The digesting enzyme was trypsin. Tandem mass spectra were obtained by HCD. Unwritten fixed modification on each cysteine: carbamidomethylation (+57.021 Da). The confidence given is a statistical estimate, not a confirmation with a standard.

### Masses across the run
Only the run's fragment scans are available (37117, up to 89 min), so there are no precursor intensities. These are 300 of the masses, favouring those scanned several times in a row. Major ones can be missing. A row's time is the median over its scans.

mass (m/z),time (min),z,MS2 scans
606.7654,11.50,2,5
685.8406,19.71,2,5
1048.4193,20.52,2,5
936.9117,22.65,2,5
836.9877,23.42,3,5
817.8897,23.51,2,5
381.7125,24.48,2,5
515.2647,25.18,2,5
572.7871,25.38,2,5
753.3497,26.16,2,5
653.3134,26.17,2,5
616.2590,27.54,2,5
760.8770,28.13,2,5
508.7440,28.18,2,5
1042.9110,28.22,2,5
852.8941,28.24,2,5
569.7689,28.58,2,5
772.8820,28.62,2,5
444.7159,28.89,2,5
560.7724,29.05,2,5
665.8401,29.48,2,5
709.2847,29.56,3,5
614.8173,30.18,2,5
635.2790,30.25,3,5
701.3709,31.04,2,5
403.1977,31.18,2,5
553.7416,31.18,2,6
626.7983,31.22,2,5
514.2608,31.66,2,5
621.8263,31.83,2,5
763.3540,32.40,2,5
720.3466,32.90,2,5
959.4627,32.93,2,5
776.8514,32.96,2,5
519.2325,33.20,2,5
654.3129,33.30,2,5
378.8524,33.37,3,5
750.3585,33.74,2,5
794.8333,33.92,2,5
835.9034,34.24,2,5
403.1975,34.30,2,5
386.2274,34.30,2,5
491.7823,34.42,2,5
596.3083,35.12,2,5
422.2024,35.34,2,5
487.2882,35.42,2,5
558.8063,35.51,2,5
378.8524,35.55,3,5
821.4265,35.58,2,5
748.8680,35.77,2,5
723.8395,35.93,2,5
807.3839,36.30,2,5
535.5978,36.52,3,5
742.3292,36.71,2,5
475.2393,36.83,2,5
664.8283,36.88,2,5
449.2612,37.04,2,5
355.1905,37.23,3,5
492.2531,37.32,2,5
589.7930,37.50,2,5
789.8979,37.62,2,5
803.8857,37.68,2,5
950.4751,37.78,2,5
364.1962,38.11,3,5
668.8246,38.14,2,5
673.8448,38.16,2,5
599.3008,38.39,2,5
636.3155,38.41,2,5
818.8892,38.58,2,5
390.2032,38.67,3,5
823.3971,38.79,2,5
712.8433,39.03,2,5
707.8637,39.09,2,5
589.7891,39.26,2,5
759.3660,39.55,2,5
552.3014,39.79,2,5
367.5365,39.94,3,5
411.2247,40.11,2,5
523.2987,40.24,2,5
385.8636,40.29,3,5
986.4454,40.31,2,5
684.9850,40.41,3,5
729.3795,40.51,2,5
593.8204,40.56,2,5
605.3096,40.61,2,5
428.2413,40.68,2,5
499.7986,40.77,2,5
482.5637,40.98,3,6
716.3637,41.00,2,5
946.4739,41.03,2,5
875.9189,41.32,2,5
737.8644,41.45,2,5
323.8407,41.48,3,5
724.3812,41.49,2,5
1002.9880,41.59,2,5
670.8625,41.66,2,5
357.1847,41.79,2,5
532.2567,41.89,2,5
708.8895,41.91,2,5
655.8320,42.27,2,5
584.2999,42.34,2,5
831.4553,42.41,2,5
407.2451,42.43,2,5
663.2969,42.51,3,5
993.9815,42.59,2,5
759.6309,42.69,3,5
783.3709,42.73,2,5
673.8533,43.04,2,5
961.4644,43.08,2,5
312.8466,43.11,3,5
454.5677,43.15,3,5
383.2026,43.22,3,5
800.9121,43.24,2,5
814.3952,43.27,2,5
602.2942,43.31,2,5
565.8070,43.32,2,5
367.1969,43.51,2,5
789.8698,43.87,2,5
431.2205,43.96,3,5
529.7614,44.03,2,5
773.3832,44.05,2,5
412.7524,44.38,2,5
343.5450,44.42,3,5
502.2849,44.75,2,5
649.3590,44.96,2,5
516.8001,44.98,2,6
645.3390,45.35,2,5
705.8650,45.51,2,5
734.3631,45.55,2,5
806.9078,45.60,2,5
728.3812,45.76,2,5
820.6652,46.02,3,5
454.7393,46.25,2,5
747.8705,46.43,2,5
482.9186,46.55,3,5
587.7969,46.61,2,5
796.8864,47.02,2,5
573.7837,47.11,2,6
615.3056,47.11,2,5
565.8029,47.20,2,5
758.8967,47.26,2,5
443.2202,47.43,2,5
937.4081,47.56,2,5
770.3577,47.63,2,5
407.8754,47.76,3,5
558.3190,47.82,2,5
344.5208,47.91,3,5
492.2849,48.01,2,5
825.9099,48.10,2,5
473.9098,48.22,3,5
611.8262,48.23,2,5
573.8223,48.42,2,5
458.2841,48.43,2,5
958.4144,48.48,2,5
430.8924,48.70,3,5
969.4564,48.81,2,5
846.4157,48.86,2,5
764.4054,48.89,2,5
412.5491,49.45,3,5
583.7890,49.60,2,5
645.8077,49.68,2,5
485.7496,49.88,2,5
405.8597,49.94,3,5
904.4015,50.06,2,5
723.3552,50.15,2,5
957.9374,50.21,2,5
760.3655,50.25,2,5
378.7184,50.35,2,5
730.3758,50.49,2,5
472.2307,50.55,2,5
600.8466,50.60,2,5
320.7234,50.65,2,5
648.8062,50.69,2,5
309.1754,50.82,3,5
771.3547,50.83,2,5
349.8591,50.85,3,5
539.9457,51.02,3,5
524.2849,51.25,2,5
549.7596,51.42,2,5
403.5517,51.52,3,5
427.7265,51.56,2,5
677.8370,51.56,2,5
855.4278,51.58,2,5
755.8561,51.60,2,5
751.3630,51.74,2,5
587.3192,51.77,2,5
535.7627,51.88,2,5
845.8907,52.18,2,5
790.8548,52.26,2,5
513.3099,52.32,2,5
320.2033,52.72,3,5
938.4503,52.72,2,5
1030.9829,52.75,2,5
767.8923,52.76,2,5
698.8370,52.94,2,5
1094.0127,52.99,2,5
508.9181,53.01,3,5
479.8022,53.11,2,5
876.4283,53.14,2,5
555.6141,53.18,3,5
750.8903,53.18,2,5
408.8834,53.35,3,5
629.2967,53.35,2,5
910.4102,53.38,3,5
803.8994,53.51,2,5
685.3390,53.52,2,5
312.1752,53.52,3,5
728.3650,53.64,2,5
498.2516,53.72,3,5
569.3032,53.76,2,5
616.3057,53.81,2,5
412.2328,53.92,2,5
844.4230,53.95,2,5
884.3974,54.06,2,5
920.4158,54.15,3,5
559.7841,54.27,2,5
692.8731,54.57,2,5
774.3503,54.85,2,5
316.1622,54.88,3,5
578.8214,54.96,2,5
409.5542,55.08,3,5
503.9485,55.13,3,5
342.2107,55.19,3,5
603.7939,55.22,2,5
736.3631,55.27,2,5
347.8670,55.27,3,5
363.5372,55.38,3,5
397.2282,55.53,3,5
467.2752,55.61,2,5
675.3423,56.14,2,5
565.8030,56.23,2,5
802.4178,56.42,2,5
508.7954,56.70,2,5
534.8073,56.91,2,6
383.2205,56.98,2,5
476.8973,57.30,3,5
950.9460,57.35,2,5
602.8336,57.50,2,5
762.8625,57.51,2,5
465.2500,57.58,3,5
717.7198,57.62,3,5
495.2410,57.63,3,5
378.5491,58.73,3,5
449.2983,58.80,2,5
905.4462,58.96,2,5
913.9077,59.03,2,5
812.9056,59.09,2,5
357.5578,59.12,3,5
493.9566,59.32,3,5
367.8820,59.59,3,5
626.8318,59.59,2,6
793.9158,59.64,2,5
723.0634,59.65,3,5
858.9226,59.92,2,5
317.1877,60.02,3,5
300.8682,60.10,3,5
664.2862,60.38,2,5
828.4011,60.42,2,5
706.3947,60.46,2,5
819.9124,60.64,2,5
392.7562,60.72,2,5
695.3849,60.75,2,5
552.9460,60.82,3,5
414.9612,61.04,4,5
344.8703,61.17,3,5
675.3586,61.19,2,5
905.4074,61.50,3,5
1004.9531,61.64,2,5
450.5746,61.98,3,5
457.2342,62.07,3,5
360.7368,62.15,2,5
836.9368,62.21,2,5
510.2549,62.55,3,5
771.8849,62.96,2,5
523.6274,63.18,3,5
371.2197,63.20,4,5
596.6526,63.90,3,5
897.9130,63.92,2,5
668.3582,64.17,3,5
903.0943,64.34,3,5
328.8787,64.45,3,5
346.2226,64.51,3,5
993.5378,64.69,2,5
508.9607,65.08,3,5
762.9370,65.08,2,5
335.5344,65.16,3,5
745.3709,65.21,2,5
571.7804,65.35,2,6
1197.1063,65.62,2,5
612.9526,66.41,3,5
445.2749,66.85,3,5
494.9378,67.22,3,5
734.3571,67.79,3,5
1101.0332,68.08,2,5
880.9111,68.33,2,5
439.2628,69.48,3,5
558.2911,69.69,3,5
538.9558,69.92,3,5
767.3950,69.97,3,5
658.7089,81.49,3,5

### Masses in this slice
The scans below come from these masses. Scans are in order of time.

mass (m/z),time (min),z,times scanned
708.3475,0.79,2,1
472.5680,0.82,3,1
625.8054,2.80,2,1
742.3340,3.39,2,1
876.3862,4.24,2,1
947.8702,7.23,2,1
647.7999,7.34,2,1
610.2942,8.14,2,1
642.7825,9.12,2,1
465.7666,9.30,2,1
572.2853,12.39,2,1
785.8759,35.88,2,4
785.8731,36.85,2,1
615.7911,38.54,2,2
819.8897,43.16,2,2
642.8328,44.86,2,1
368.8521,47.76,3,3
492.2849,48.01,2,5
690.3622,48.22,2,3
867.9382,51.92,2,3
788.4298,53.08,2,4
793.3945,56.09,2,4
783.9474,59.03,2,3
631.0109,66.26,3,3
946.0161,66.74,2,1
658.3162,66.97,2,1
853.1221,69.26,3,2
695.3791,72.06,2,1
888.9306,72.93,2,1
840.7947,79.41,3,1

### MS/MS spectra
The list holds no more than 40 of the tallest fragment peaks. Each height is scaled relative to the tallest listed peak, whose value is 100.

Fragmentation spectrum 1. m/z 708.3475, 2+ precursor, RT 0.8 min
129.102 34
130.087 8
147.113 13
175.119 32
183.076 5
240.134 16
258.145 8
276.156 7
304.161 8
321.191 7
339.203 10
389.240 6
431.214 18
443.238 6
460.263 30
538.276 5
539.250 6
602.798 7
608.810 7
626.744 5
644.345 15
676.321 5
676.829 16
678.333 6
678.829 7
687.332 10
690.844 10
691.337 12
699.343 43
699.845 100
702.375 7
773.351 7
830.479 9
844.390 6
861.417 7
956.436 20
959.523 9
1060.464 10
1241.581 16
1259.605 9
Annotation: 175.12 y1 | 240.13 b2 | 304.16 y2 | 321.19 b3-H2O | 339.20 b3 | 431.21 y7(2+) | 443.24 y3-NH3 | 460.26 y3 | 539.25 y9(2+) | 699.34 precursor-H2O(2+) | 773.35 y6-NH3 | 844.39 y7-NH3 | 861.42 y7 | 956.44 b9 | 1060.46 y9-NH3 | 1241.58 b11
What it could be:
- (pyro)-QKVSEASQDRER - 0.99

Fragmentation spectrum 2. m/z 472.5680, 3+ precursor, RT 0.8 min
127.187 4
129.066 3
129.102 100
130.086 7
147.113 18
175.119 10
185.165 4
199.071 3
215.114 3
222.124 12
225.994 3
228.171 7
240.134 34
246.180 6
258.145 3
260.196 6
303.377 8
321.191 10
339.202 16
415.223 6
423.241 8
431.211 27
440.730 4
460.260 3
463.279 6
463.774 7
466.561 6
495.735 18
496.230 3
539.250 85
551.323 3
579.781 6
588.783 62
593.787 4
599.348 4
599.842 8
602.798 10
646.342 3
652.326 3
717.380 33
Same neutral mass as scan 1, in a different charge state and at about the same time. Shared peaks include scan 1's b2, b3, y1, y3, y7(2+) and y9(2+).
Annotation: 175.12 y1 | 222.12 b2-H2O | 228.17 int(KV) | 240.13 b2 | 321.19 b3-H2O | 339.20 b3 | 431.21 y7(2+) | 460.26 y3 | 466.56 precursor-H2O(3+) | 495.74 y8(2+) | 539.25 y9(2+) | 579.78 y10-H2O(2+) | 588.78 y10(2+)
What it could be:
- (pyro)-QKVSEASQDRER - 0.99

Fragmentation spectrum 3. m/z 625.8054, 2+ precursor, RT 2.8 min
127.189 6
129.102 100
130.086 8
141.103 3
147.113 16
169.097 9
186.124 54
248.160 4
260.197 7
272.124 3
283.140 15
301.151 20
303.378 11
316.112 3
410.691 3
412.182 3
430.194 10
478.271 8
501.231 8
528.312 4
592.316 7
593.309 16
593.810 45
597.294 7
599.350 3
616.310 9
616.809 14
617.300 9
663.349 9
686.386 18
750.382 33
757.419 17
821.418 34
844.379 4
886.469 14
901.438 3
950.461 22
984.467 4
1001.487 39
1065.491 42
Annotation: 129.10 y1-H2O | 130.09 y1-NH3 | 147.11 y1 | 169.10 b2-NH3 | 186.12 b2 | 260.20 y2 | 283.14 b3-H2O | 301.15 b3 | 316.11 int(DEA) | 412.18 b4-H2O | 430.19 b4 | 478.27 y4 | 501.23 b5 | 528.31 y5-CH4SO | 592.32 y5 | 593.81 precursor-CH4SO(2+) | 597.29 y11(2+) | 599.35 y6-CH4SO | 663.35 y6 | 686.39 y7-CH4SO | 750.38 y7 | 757.42 y8-CH4SO | 821.42 y8 | 844.38 b9 | 886.47 y9-CH4SO | 950.46 y9 | 1001.49 y10-CH4SO | 1065.49 y10
What it could be:
- GKDEASANAM(ox)LK - 0.99

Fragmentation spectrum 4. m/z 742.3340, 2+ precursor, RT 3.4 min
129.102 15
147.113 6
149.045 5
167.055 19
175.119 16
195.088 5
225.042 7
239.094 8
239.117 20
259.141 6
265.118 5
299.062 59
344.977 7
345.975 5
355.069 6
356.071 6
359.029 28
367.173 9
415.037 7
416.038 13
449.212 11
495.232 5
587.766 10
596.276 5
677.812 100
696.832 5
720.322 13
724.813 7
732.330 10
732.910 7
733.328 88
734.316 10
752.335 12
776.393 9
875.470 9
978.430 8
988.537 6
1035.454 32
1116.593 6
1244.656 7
Annotation: 175.12 y1 | 259.14 y2-NH3 | 265.12 a2 | 449.21 b3 | 587.77 y10-NH3(2+) | 596.28 y10(2+) | 677.81 y11(2+) | 732.33 b6 | 733.33 precursor-H2O(2+) | 752.34 y6 | 978.43 y8 | 1035.45 y9
What it could be:
- EYRGPECQSTTR - 0.99

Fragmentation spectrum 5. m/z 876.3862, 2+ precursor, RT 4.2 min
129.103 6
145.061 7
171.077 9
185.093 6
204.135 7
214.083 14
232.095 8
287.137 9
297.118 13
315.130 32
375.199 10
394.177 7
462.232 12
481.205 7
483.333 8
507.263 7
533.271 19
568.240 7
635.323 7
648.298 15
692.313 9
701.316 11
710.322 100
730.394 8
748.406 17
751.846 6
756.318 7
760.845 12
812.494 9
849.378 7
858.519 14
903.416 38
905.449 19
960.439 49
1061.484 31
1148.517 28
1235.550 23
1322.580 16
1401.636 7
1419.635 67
Annotation: 129.10 y1-H2O | 145.06 b2 | 185.09 int(PS) | 204.14 y2 | 214.08 b3-H2O | 232.10 b3 | 315.13 b4-H2O | 375.20 y4 | 462.23 y5 | 533.27 y6 | 648.30 y7 | 701.32 y8-H2O | 710.32 y16(2+) | 751.85 y17-H2O(2+) | 760.85 y17(2+) | 903.42 y10 | 960.44 y11 | 1061.48 y12 | 1148.52 y13 | 1235.55 y14 | 1322.58 y15 | 1401.64 y16-H2O | 1419.64 y16
What it could be:
- SGSTPSSSTGPSADASGNGK - 0.99

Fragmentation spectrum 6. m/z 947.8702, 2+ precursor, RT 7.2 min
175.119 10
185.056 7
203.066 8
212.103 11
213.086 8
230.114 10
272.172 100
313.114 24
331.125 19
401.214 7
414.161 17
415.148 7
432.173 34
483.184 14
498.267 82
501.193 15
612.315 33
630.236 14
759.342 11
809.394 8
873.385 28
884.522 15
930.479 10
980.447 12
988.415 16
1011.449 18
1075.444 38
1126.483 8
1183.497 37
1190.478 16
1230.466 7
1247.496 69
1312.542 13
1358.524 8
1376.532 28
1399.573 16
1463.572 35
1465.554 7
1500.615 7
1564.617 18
Annotation: 175.12 y1 | 185.06 b2-H2O | 203.07 b2 | 212.10 int(NP) | 230.11 int(QT) | 272.17 y2 | 313.11 b3-H2O | 331.13 b3 | 401.21 y3 | 414.16 b4-H2O | 415.15 b4-NH3 | 432.17 b4 | 498.27 y4 | 501.19 b5-H2O | 612.32 y5 | 630.24 b6-H2O | 759.34 y6 | 809.39 y7-CH4SO | 873.39 y7 | 988.42 y8 | 1011.45 y9-CH4SO | 1075.44 y9 | 1126.48 y10-CH4SO | 1183.50 y11-CH4SO | 1190.48 y10 | 1230.47 y11-NH3 | 1247.50 y11 | 1312.54 y12-CH4SO | 1358.52 y12-H2O | 1376.53 y12 | 1399.57 y13-CH4SO | 1463.57 y13 | 1500.62 y14-CH4SO | 1564.62 y14
What it could be:
- DSQTSEGDSDNM(ox)NPEPR - 0.99

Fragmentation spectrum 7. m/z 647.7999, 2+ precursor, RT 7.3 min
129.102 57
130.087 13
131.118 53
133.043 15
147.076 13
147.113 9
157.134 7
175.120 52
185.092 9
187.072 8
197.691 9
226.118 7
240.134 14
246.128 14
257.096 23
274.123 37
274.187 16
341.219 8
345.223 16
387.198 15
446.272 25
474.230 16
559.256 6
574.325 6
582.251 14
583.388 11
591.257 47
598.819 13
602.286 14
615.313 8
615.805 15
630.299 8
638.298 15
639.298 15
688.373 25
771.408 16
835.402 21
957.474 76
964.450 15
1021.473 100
Annotation: 133.04 imm C(cam) | 175.12 y1 | 187.07 int(GE) | 246.13 a2 | 274.12 b2 | 274.19 y2 | 345.22 y3 | 446.27 y4 | 559.26 y10-CH4SO(2+) | 574.33 y5 | 582.25 y10-H2O(2+) | 591.26 y10(2+) | 688.37 y6 | 771.41 y7-CH4SO | 835.40 y7 | 957.47 y9-CH4SO | 964.45 y8 | 1021.47 y9
What it could be:
- LCGEM(ox)NQTAVR - 0.99

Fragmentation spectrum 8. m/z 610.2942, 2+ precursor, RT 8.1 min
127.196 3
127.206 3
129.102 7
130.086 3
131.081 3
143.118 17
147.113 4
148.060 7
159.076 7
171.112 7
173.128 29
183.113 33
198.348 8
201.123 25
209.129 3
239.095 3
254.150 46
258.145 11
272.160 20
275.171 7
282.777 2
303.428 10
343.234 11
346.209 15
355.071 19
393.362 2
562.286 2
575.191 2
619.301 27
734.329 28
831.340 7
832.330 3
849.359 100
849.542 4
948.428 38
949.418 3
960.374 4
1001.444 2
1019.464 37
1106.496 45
Annotation: 129.10 y1-H2O | 130.09 y1-NH3 | 131.08 int(SA-CO) | 143.12 int(AV-CO) | 147.11 y1 | 159.08 int(SA) | 171.11 int(AV) | 173.13 a2 | 183.11 b2-H2O | 201.12 b2 | 254.15 b3-H2O | 258.15 y2-NH3 | 272.16 b3 | 275.17 y2 | 346.21 y3 | 562.29 y5 | 619.30 y6 | 734.33 y7 | 831.34 y8-H2O | 832.33 y8-NH3 | 849.36 y8 | 948.43 y9 | 1001.44 y10-H2O | 1019.46 y10 | 1106.50 y11
What it could be:
- ISAVDDGSEAQK - 0.99

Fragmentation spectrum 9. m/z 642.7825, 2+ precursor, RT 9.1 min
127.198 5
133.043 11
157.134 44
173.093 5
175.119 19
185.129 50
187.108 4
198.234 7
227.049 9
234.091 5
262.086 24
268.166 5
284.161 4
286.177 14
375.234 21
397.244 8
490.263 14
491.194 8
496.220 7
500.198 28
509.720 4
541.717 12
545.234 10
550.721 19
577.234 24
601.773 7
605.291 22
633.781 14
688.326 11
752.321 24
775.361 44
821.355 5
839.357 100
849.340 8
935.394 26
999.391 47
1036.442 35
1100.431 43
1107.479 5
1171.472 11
Annotation: 133.04 imm C(cam) | 157.13 a2 | 173.09 int(AT) | 175.12 y1 | 185.13 b2 | 234.09 int(TC-CO) | 262.09 int(TC) | 268.17 b3-H2O | 286.18 b3 | 375.23 y3 | 490.26 y4 | 491.19 y8-H2O(2+) | 500.20 y8(2+) | 541.72 y9-H2O(2+) | 550.72 y9(2+) | 577.23 y10-H2O(2+) | 605.29 y5 | 633.78 precursor-H2O(2+) | 688.33 y6-CH4SO | 752.32 y6 | 775.36 y7-CH4SO | 821.36 y7-H2O | 839.36 y7 | 935.39 y8-CH4SO | 999.39 y8 | 1036.44 y9-CH4SO | 1100.43 y9 | 1107.48 y10-CH4SO | 1171.47 y10
What it could be:
- LATCSM(ox)DDTVR - 0.99

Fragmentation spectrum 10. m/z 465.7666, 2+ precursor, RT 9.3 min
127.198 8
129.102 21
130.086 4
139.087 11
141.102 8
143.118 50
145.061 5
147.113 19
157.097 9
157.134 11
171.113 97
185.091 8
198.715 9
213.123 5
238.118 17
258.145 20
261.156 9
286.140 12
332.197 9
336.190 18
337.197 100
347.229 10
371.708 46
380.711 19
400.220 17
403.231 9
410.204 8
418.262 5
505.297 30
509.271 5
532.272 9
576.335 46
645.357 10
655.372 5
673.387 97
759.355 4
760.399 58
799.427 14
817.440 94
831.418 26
Annotation: 129.10 y1-H2O | 130.09 y1-NH3 | 143.12 a2 | 145.06 int(GS) | 147.11 y1 | 157.10 int(SP-CO) | 171.11 b2 | 185.09 int(SP) | 258.15 b3 | 337.20 y7(2+) | 347.23 y3 | 371.71 y8-H2O(2+) | 380.71 y8(2+) | 400.22 y9-H2O(2+) | 418.26 y4 | 505.30 y5 | 576.34 y6 | 655.37 y7-H2O | 673.39 y7 | 799.43 y9-H2O | 817.44 y9
What it could be:
- IGSPASATVK - 0.99

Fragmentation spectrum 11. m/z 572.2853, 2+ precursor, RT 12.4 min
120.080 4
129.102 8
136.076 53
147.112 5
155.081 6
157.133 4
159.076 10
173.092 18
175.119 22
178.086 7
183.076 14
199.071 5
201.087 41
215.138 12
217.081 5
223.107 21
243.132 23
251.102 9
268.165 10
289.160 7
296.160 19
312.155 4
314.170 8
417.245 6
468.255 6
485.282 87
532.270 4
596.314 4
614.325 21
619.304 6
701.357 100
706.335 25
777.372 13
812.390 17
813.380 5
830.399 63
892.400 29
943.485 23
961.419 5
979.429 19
Annotation: 173.09 a2 | 175.12 y1 | 183.08 b2-H2O | 199.07 int(ES-H2O) | 201.09 b2 | 215.14 int(LE-CO) | 217.08 int(ES) | 243.13 int(LE) | 289.16 y2 | 296.16 b3-H2O | 314.17 b3 | 468.26 y4-NH3 | 485.28 y4 | 596.31 y5-H2O | 614.33 y5 | 701.36 y6 | 812.39 y7-H2O | 813.38 y7-NH3 | 830.40 y7 | 943.49 y8
What it could be:
- EALESEPVNR - 0.99

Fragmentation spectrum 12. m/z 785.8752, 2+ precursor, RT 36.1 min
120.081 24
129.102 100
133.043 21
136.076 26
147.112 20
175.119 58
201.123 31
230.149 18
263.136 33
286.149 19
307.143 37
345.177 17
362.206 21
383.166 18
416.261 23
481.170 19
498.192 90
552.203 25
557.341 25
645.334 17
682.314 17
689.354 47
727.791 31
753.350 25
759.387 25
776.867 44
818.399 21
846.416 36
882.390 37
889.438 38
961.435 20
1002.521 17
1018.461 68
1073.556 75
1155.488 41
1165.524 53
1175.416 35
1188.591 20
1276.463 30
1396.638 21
Annotation: 175.12 y1 | 286.15 y2-NH3 | 383.17 b3 | 416.26 y3 | 481.17 b4-NH3 | 498.19 b4 | 552.20 b5-NH3 | 682.31 b6 | 689.35 y6 | 753.35 b7 | 776.87 precursor-H2O(2+) | 818.40 y7 | 882.39 b8 | 889.44 y8 | 1002.52 y9 | 1073.56 y10 | 1155.49 b11 | 1188.59 y11 | 1396.64 b13
What it could be:
- (pyro)-QRDDALAESGELQR - 0.99

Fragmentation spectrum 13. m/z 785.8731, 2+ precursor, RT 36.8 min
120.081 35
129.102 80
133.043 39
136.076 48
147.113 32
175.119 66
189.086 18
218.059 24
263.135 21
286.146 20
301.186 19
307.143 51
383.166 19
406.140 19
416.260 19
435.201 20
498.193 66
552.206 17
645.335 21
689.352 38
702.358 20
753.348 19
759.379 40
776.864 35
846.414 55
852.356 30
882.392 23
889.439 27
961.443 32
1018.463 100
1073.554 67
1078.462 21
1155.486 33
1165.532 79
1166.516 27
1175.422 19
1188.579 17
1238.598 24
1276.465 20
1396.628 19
The same precursor as scan 12. Shared peaks include that scan's b11, b13, y1, y3, y6, y8, y10 and y11.
Annotation: 175.12 y1 | 286.15 y2-NH3 | 383.17 b3 | 416.26 y3 | 498.19 b4 | 552.21 b5-NH3 | 689.35 y6 | 753.35 b7 | 776.86 precursor-H2O(2+) | 882.39 b8 | 889.44 y8 | 1073.55 y10 | 1155.49 b11 | 1188.58 y11 | 1396.63 b13
What it could be:
- (pyro)-QRDDALAESGELQR - 0.99

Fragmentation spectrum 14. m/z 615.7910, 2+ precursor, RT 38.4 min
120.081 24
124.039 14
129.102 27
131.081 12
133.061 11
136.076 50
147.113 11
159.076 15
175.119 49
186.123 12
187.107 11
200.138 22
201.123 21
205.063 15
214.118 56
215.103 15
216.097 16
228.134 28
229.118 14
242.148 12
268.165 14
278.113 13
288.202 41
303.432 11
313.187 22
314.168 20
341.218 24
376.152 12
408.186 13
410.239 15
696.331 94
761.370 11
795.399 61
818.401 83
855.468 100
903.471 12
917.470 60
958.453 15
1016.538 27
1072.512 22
Annotation: 120.08 imm F | 131.08 a2 | 136.08 imm Y | 159.08 b2 | 175.12 y1 | 216.10 b3 | 278.11 int(GGY) | 696.33 y6 | 795.40 y7 | 958.45 y8 | 1072.51 y10
What it could be:
- ASGGYVGTTFDR - 0.99

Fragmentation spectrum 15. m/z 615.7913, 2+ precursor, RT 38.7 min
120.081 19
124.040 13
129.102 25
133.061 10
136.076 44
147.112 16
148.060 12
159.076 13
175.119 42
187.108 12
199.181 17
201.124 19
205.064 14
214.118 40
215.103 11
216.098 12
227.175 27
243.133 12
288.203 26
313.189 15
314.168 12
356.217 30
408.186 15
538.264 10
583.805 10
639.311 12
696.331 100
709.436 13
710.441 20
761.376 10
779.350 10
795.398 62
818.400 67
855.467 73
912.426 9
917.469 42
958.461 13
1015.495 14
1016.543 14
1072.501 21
Same precursor as scan 14 and at about the same time. The peaks in common include that scan's b2, b3, y1, y6, y7, y8 and y10.
Annotation: 120.08 imm F | 136.08 imm Y | 159.08 b2 | 175.12 y1 | 216.10 b3 | 538.26 y4 | 639.31 y5 | 696.33 y6 | 795.40 y7 | 958.46 y8 | 1015.50 y9 | 1072.50 y10
What it could be:
- ASGGYVGTTFDR - 0.99

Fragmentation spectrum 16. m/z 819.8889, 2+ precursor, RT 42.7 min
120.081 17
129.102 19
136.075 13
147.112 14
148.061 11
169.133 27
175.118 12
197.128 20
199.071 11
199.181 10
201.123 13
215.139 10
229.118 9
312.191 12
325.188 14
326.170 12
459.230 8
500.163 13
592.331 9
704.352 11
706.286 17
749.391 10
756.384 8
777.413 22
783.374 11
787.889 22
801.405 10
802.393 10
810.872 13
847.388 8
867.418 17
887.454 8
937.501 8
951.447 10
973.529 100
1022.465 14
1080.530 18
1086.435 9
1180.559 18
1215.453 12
Annotation: 136.08 imm Y | 175.12 y1 | 704.35 y6 | 810.87 precursor-H2O(2+) | 867.42 y7 | 1080.53 y9
What it could be:
- ACGGNVNVYGIETER - 0.80

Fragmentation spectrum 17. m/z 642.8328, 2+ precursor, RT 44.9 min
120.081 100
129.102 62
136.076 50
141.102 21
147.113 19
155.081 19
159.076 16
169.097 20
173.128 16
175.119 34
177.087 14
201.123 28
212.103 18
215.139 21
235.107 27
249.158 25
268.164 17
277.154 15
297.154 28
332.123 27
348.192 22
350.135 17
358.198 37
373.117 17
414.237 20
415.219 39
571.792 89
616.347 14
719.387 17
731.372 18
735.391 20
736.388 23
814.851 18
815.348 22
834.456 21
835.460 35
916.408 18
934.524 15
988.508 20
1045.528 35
Annotation: 175.12 y1 | 212.10 int(PGG) | 297.15 b4 | 571.79 y11(2+) | 616.35 y5 | 731.37 y6 | 988.51 y9 | 1045.53 y10
What it could be:
- AAPGGSLDQALER - 0.99

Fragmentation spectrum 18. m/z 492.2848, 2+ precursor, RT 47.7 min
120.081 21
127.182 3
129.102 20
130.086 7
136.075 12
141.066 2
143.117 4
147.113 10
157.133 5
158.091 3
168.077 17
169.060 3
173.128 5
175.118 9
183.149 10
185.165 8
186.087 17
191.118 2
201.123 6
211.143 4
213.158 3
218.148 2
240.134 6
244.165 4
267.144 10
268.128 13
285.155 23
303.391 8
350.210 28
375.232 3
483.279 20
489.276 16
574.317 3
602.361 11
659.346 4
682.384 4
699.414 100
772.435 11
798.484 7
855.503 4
Annotation: 158.09 a2 | 168.08 b2-H2O | 169.06 b2-NH3 | 173.13 int(SL-CO) | 175.12 y1 | 183.15 int(PL-CO) | 186.09 b2 | 201.12 int(SL) | 211.14 int(PL) | 267.14 b3-H2O | 268.13 b3-NH3 | 285.16 b3 | 350.21 y6(2+) | 375.23 y3 | 483.28 precursor-H2O(2+) | 489.28 y4 | 602.36 y5 | 682.38 y6-NH3 | 699.41 y6 | 798.48 y7 | 855.50 y8
What it could be:
- QGVPLNSLR - 0.99

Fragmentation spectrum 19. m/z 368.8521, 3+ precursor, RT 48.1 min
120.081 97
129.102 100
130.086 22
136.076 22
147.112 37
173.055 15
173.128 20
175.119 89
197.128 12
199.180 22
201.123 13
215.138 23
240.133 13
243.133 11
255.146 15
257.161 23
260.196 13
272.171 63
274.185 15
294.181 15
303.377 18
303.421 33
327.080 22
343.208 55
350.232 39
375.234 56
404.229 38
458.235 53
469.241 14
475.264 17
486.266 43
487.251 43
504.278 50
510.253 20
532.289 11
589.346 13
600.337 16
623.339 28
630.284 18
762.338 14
Annotation: 120.08 b3-H2O(2+) | 173.06 int(GD) | 175.12 y1 | 240.13 b3-NH3 | 255.15 y2-NH3 | 257.16 b3 | 272.17 y2 | 343.21 y3 | 404.23 b4 | 458.24 y4 | 475.26 b5 | 532.29 b6 | 630.28 y6 | 762.34 b8
What it could be:
- KAGFAGDDAPR - 0.99

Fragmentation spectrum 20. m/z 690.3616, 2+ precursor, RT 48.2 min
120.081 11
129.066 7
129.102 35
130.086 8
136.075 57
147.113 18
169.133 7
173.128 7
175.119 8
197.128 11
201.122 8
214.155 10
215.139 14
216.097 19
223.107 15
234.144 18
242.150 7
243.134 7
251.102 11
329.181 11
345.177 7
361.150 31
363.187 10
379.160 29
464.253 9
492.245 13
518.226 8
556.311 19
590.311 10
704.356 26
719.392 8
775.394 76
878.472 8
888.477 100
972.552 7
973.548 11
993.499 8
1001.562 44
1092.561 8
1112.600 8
Annotation: 129.10 y1-H2O | 130.09 y1-NH3 | 136.08 imm Y | 147.11 y1 | 214.16 int(QI-CO) | 215.14 int(LE-CO) | 216.10 int(SQ) | 223.11 a2 | 234.14 y2 | 242.15 int(QI) | 243.13 int(LE) | 251.10 b2 | 329.18 int(SQI) | 345.18 y3-H2O | 361.15 b3-H2O | 363.19 y3 | 379.16 b3 | 464.25 a4 | 492.25 b4 | 556.31 y10-H2O(2+) | 590.31 y5 | 704.36 y6 | 775.39 y7 | 888.48 y8 | 1001.56 y9 | 1112.60 y10-NH3
What it could be:
- YSQILANNLESK - 0.99

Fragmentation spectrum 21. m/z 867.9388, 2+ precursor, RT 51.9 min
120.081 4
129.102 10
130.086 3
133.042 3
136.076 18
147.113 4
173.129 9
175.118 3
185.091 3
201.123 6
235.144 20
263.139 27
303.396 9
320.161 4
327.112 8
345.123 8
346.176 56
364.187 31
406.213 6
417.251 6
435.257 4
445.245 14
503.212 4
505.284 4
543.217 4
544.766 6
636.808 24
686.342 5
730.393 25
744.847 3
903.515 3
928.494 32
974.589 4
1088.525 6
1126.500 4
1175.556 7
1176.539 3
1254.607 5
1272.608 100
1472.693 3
Annotation: 129.10 y1-H2O | 130.09 y1-NH3 | 133.04 imm C(cam) | 136.08 imm Y | 147.11 y1 | 173.13 int(VT-CO) | 185.09 int(PS) | 201.12 int(VT) | 235.14 a2 | 263.14 b2 | 327.11 int(PSC-H2O) | 345.12 int(PSC) | 346.18 b3-H2O | 364.19 b3 | 406.21 y3 | 445.25 b4-H2O | 505.28 y4 | 544.77 y9(2+) | 636.81 y11(2+) | 686.34 y12(2+) | 730.39 y6 | 928.49 y8 | 1088.53 y9 | 1175.56 y10 | 1254.61 y11-H2O | 1272.61 y11
What it could be:
- YVTVPSCPTPQVCVK - 0.90

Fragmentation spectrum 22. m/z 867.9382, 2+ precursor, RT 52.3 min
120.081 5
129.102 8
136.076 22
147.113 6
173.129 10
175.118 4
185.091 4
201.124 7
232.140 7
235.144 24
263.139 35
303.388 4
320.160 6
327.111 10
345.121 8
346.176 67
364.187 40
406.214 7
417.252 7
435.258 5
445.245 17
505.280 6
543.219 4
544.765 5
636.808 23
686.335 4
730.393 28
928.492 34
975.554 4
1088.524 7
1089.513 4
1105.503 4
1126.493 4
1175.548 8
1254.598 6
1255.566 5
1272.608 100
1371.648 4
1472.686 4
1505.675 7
The same precursor as scan 21 and at about the same time. Recurring here: scan 21's y6, y8, y9, y9(2+), y10, y11, y11(2+) and y12(2+).
Annotation: 129.10 y1-H2O | 136.08 imm Y | 147.11 y1 | 173.13 int(VT-CO) | 185.09 int(PS) | 201.12 int(VT) | 235.14 a2 | 263.14 b2 | 327.11 int(PSC-H2O) | 345.12 int(PSC) | 346.18 b3-H2O | 364.19 b3 | 406.21 y3 | 445.25 b4-H2O | 505.28 y4 | 544.77 y9(2+) | 636.81 y11(2+) | 686.34 y12(2+) | 730.39 y6 | 928.49 y8 | 1088.52 y9 | 1175.55 y10 | 1254.60 y11-H2O | 1272.61 y11
What it could be:
- YVTVPSCPTPQVCVK - 0.90

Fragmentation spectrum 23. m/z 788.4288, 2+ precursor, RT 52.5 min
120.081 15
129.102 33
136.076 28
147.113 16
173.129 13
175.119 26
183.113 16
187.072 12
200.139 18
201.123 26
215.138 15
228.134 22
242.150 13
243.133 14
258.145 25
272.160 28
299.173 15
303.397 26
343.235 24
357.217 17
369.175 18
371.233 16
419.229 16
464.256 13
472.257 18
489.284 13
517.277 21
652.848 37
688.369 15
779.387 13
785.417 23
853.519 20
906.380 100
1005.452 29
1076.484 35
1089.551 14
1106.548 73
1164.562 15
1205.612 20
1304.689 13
Annotation: no ion series assigned
What it could be: unidentified

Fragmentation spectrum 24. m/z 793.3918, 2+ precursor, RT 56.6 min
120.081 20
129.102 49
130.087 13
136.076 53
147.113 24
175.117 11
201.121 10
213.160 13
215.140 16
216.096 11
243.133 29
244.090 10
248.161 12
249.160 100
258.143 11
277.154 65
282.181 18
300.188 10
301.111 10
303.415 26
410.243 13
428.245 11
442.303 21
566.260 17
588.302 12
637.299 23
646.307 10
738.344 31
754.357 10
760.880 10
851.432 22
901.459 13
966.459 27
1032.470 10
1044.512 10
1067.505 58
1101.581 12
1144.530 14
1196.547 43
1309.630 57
Annotation: 129.10 y1-H2O | 130.09 y1-NH3 | 136.08 imm Y | 147.11 y1 | 215.14 int(LT) | 243.13 int(LE) | 248.16 y2 | 249.16 a2 | 277.15 b2 | 566.26 y5 | 637.30 y6 | 646.31 y12-H2O(2+) | 738.34 y7 | 851.43 y8 | 966.46 y9 | 1067.51 y10 | 1196.55 y11 | 1309.63 y12
What it could be:
- YILETDLTACGTTK - 0.99

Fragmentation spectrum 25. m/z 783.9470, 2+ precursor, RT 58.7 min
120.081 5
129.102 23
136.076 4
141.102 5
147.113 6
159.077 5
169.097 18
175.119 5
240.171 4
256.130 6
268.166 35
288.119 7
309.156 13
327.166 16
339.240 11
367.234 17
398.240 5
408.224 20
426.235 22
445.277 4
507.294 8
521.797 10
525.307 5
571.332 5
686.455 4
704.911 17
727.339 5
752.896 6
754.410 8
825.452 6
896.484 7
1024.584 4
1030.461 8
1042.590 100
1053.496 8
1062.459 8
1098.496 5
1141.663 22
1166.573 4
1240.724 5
Annotation: 129.10 y1-H2O | 141.10 int(AP-CO) | 147.11 y1 | 159.08 b2 | 169.10 int(AP) | 256.13 b3 | 268.17 int(PAV) | 309.16 b4-H2O | 327.17 b4 | 367.23 int(PAVV) | 398.24 a5 | 408.22 b5-H2O | 426.24 b5 | 445.28 y5 | 507.29 b6-H2O | 521.80 y11(2+) | 525.31 b6 | 571.33 y12(2+) | 686.46 y7 | 704.91 y15(2+) | 1024.58 y11-H2O | 1042.59 y11 | 1141.66 y12 | 1240.72 y13
What it could be:
- SAPAVVPSGDKIGVAAK - 0.99

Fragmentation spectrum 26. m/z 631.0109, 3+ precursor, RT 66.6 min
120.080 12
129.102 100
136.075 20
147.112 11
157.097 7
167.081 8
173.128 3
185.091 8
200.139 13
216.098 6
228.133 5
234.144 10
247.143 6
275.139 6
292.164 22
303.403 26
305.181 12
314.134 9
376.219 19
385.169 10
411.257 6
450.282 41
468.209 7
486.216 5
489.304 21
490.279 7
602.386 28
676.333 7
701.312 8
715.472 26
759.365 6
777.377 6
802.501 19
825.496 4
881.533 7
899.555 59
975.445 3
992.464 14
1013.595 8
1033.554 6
Annotation: 129.10 y1-H2O | 136.08 imm Y | 147.11 y1 | 157.10 int(PS-CO) | 167.08 int(PS-H2O) | 185.09 int(PS) | 216.10 int(TN) | 234.14 y2 | 275.14 b2-NH3 | 292.16 b2 | 305.18 y3 | 314.13 int(PTD) | 376.22 y4 | 385.17 int(PTDA) | 411.26 int(PSLL) | 450.28 y9(2+) | 486.22 int(PTDAT) | 489.30 y5 | 602.39 y6 | 676.33 b6 | 715.47 y7 | 759.37 b7-H2O | 777.38 b7 | 802.50 y8 | 881.53 y9-H2O | 899.56 y9 | 975.45 b9-NH3 | 992.46 b9 | 1013.60 y10
What it could be:
- YKPTDATTNPSLLLAASK - 0.99

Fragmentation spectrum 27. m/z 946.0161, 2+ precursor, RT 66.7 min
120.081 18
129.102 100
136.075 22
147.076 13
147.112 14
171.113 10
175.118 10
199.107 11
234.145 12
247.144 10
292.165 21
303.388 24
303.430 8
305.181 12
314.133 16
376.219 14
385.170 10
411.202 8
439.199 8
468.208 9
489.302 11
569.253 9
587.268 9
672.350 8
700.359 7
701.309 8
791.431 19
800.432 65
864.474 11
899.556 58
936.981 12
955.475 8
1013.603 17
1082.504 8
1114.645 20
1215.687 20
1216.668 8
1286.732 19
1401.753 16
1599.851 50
The same neutral mass as scan 26, at another charge and at about the same time. Recurring here: scan 26's b2, y1, y2, y3, y4, y5, y9 and y10.
Annotation: 129.10 y1-H2O | 136.08 imm Y | 147.11 y1 | 171.11 int(PT-CO) | 199.11 int(PT) | 234.15 y2 | 292.17 b2 | 305.18 y3 | 314.13 int(PTD) | 376.22 y4 | 385.17 int(PTDA) | 489.30 y5 | 587.27 int(PTDATT) | 791.43 y16-H2O(2+) | 800.43 y16(2+) | 864.47 y17(2+) | 899.56 y9 | 1013.60 y10 | 1114.65 y11 | 1215.69 y12 | 1286.73 y13 | 1401.75 y14 | 1599.85 y16
What it could be:
- YKPTDATTNPSLLLAASK - 0.99

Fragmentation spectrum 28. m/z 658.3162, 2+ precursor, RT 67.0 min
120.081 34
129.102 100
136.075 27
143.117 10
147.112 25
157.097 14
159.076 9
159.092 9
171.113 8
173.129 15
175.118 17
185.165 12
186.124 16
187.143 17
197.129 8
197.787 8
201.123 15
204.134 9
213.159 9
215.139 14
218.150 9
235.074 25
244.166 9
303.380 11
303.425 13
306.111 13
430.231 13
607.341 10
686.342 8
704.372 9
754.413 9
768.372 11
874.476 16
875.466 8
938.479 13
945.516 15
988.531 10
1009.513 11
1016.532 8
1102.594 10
Annotation: 120.08 imm F | 129.10 a2 | 147.11 y1 | 157.10 b2 | 201.12 y2-NH3 | 218.15 y2 | 607.34 y5 | 754.41 y6
What it could be:
- GVEEM(ox)FFELAK - 0.99

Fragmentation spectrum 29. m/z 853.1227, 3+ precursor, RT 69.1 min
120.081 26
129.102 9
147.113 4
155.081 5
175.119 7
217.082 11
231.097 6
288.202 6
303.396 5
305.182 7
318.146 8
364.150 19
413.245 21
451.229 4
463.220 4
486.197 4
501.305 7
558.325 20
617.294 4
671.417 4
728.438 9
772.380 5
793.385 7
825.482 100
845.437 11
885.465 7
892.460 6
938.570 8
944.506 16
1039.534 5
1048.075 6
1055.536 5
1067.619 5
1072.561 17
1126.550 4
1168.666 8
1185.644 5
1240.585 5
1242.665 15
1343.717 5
Annotation: no ion series assigned
What it could be: unidentified
Some peaks fit a peptide that may have been co-isolated: ESFTGLQVDDVDLIR (2+), giving 175.12 y1 | 217.08 b2 | 288.20 y2 | 364.15 b3 | 845.44 y7 | 944.51 y8 | 1072.56 y9 | 1185.64 y10 | 1242.67 y11 | 1343.72 y12

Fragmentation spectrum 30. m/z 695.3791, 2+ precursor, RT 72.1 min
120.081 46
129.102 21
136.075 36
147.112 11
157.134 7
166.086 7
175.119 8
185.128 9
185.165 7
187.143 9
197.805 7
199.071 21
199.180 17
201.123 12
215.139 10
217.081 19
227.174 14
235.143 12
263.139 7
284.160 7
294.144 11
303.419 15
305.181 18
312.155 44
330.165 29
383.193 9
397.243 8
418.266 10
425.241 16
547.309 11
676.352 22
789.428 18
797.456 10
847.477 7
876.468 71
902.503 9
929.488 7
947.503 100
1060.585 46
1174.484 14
Annotation: 129.10 y1-H2O | 147.11 y1 | 157.13 int(LA-CO) | 185.13 int(LA) | 199.07 b2-H2O | 199.18 int(IL-CO) | 201.12 y2-NH3 | 217.08 b2 | 227.17 int(IL) | 305.18 y3 | 312.16 b3-H2O | 330.17 b3 | 418.27 y4 | 425.24 b4-H2O | 547.31 y5 | 676.35 y6 | 789.43 y7 | 876.47 y8 | 929.49 y9-H2O | 947.50 y9 | 1060.59 y10
What it could be:
- ESILASLEELSAK - 0.99

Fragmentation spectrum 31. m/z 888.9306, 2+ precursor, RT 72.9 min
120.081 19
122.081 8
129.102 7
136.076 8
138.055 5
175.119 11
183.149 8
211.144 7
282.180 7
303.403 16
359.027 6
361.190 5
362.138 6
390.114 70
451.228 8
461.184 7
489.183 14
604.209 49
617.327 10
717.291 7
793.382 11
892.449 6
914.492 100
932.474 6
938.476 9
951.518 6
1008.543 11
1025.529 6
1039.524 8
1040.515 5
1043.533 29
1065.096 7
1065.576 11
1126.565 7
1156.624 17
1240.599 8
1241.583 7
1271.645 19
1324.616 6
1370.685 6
Annotation: 175.12 y1 | 362.14 int(M(ox)VD) | 617.33 y5 | 914.49 y8 | 1025.53 y9-H2O | 1043.53 y9 | 1156.62 y10 | 1241.58 b11-H2O | 1271.65 y11
What it could be:
- CVM(ox)VDLEPTVVDEVR - 0.90

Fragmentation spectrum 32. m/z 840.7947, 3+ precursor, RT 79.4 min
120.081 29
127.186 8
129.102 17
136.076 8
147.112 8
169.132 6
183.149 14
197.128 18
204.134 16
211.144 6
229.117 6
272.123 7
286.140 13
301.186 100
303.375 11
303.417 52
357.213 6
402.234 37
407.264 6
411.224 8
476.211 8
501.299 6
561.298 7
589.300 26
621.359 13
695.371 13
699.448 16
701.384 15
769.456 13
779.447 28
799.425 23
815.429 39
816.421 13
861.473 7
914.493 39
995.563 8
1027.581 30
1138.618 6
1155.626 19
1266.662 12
Annotation: 120.08 imm F | 129.10 y1-H2O | 147.11 y1 | 169.13 int(PV-CO) | 183.15 int(PL-CO) | 197.13 int(PV) | 204.13 y2 | 211.14 int(PL) | 229.12 int(EV) | 272.12 int(GDV) | 286.14 b3 | 301.19 y3 | 402.23 y4 | 407.26 int(PLPV) | 411.22 int(PVVD) | 501.30 y5 | 561.30 a6 | 589.30 b6 | 621.36 int(PLPVVD) | 701.38 y7 | 799.43 b8 | 815.43 y8 | 861.47 y17(2+) | 914.49 y9 | 995.56 b10 | 1027.58 y10 | 1138.62 y11-NH3 | 1155.63 y11 | 1266.66 b13
What it could be:
- IGDVGFPLPVVDGVQLVNAEVTPGK - 0.99

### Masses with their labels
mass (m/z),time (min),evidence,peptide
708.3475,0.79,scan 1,(pyro)-QKVSEASQDRER
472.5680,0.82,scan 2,(pyro)-QKVSEASQDRER
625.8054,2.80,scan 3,GKDEASANAM(ox)LK
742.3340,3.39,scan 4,EYRGPECQSTTR
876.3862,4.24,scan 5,SGSTPSSSTGPSADASGNGK
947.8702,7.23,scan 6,DSQTSEGDSDNM(ox)NPEPR
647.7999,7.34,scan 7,LCGEM(ox)NQTAVR
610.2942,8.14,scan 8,ISAVDDGSEAQK
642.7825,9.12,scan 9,LATCSM(ox)DDTVR
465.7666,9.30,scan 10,IGSPASATVK
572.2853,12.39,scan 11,EALESEPVNR
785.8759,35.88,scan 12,(pyro)-QRDDALAESGELQR
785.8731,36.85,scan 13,(pyro)-QRDDALAESGELQR
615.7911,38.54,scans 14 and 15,ASGGYVGTTFDR
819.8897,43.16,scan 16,ACGGNVNVYGIETER (uncertain)
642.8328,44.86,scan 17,AAPGGSLDQALER
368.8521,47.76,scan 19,KAGFAGDDAPR
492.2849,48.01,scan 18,QGVPLNSLR
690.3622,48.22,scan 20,YSQILANNLESK
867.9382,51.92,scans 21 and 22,YVTVPSCPTPQVCVK
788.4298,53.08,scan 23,unassigned
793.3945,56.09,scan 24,YILETDLTACGTTK
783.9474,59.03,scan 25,SAPAVVPSGDKIGVAAK
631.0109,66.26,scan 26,YKPTDATTNPSLLLAASK
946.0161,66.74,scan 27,YKPTDATTNPSLLLAASK
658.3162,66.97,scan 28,GVEEM(ox)FFELAK
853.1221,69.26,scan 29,unassigned
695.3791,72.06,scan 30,ESILASLEELSAK
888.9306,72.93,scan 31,CVM(ox)VDLEPTVVDEVR
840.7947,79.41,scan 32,IGDVGFPLPVVDGVQLVNAEVTPGK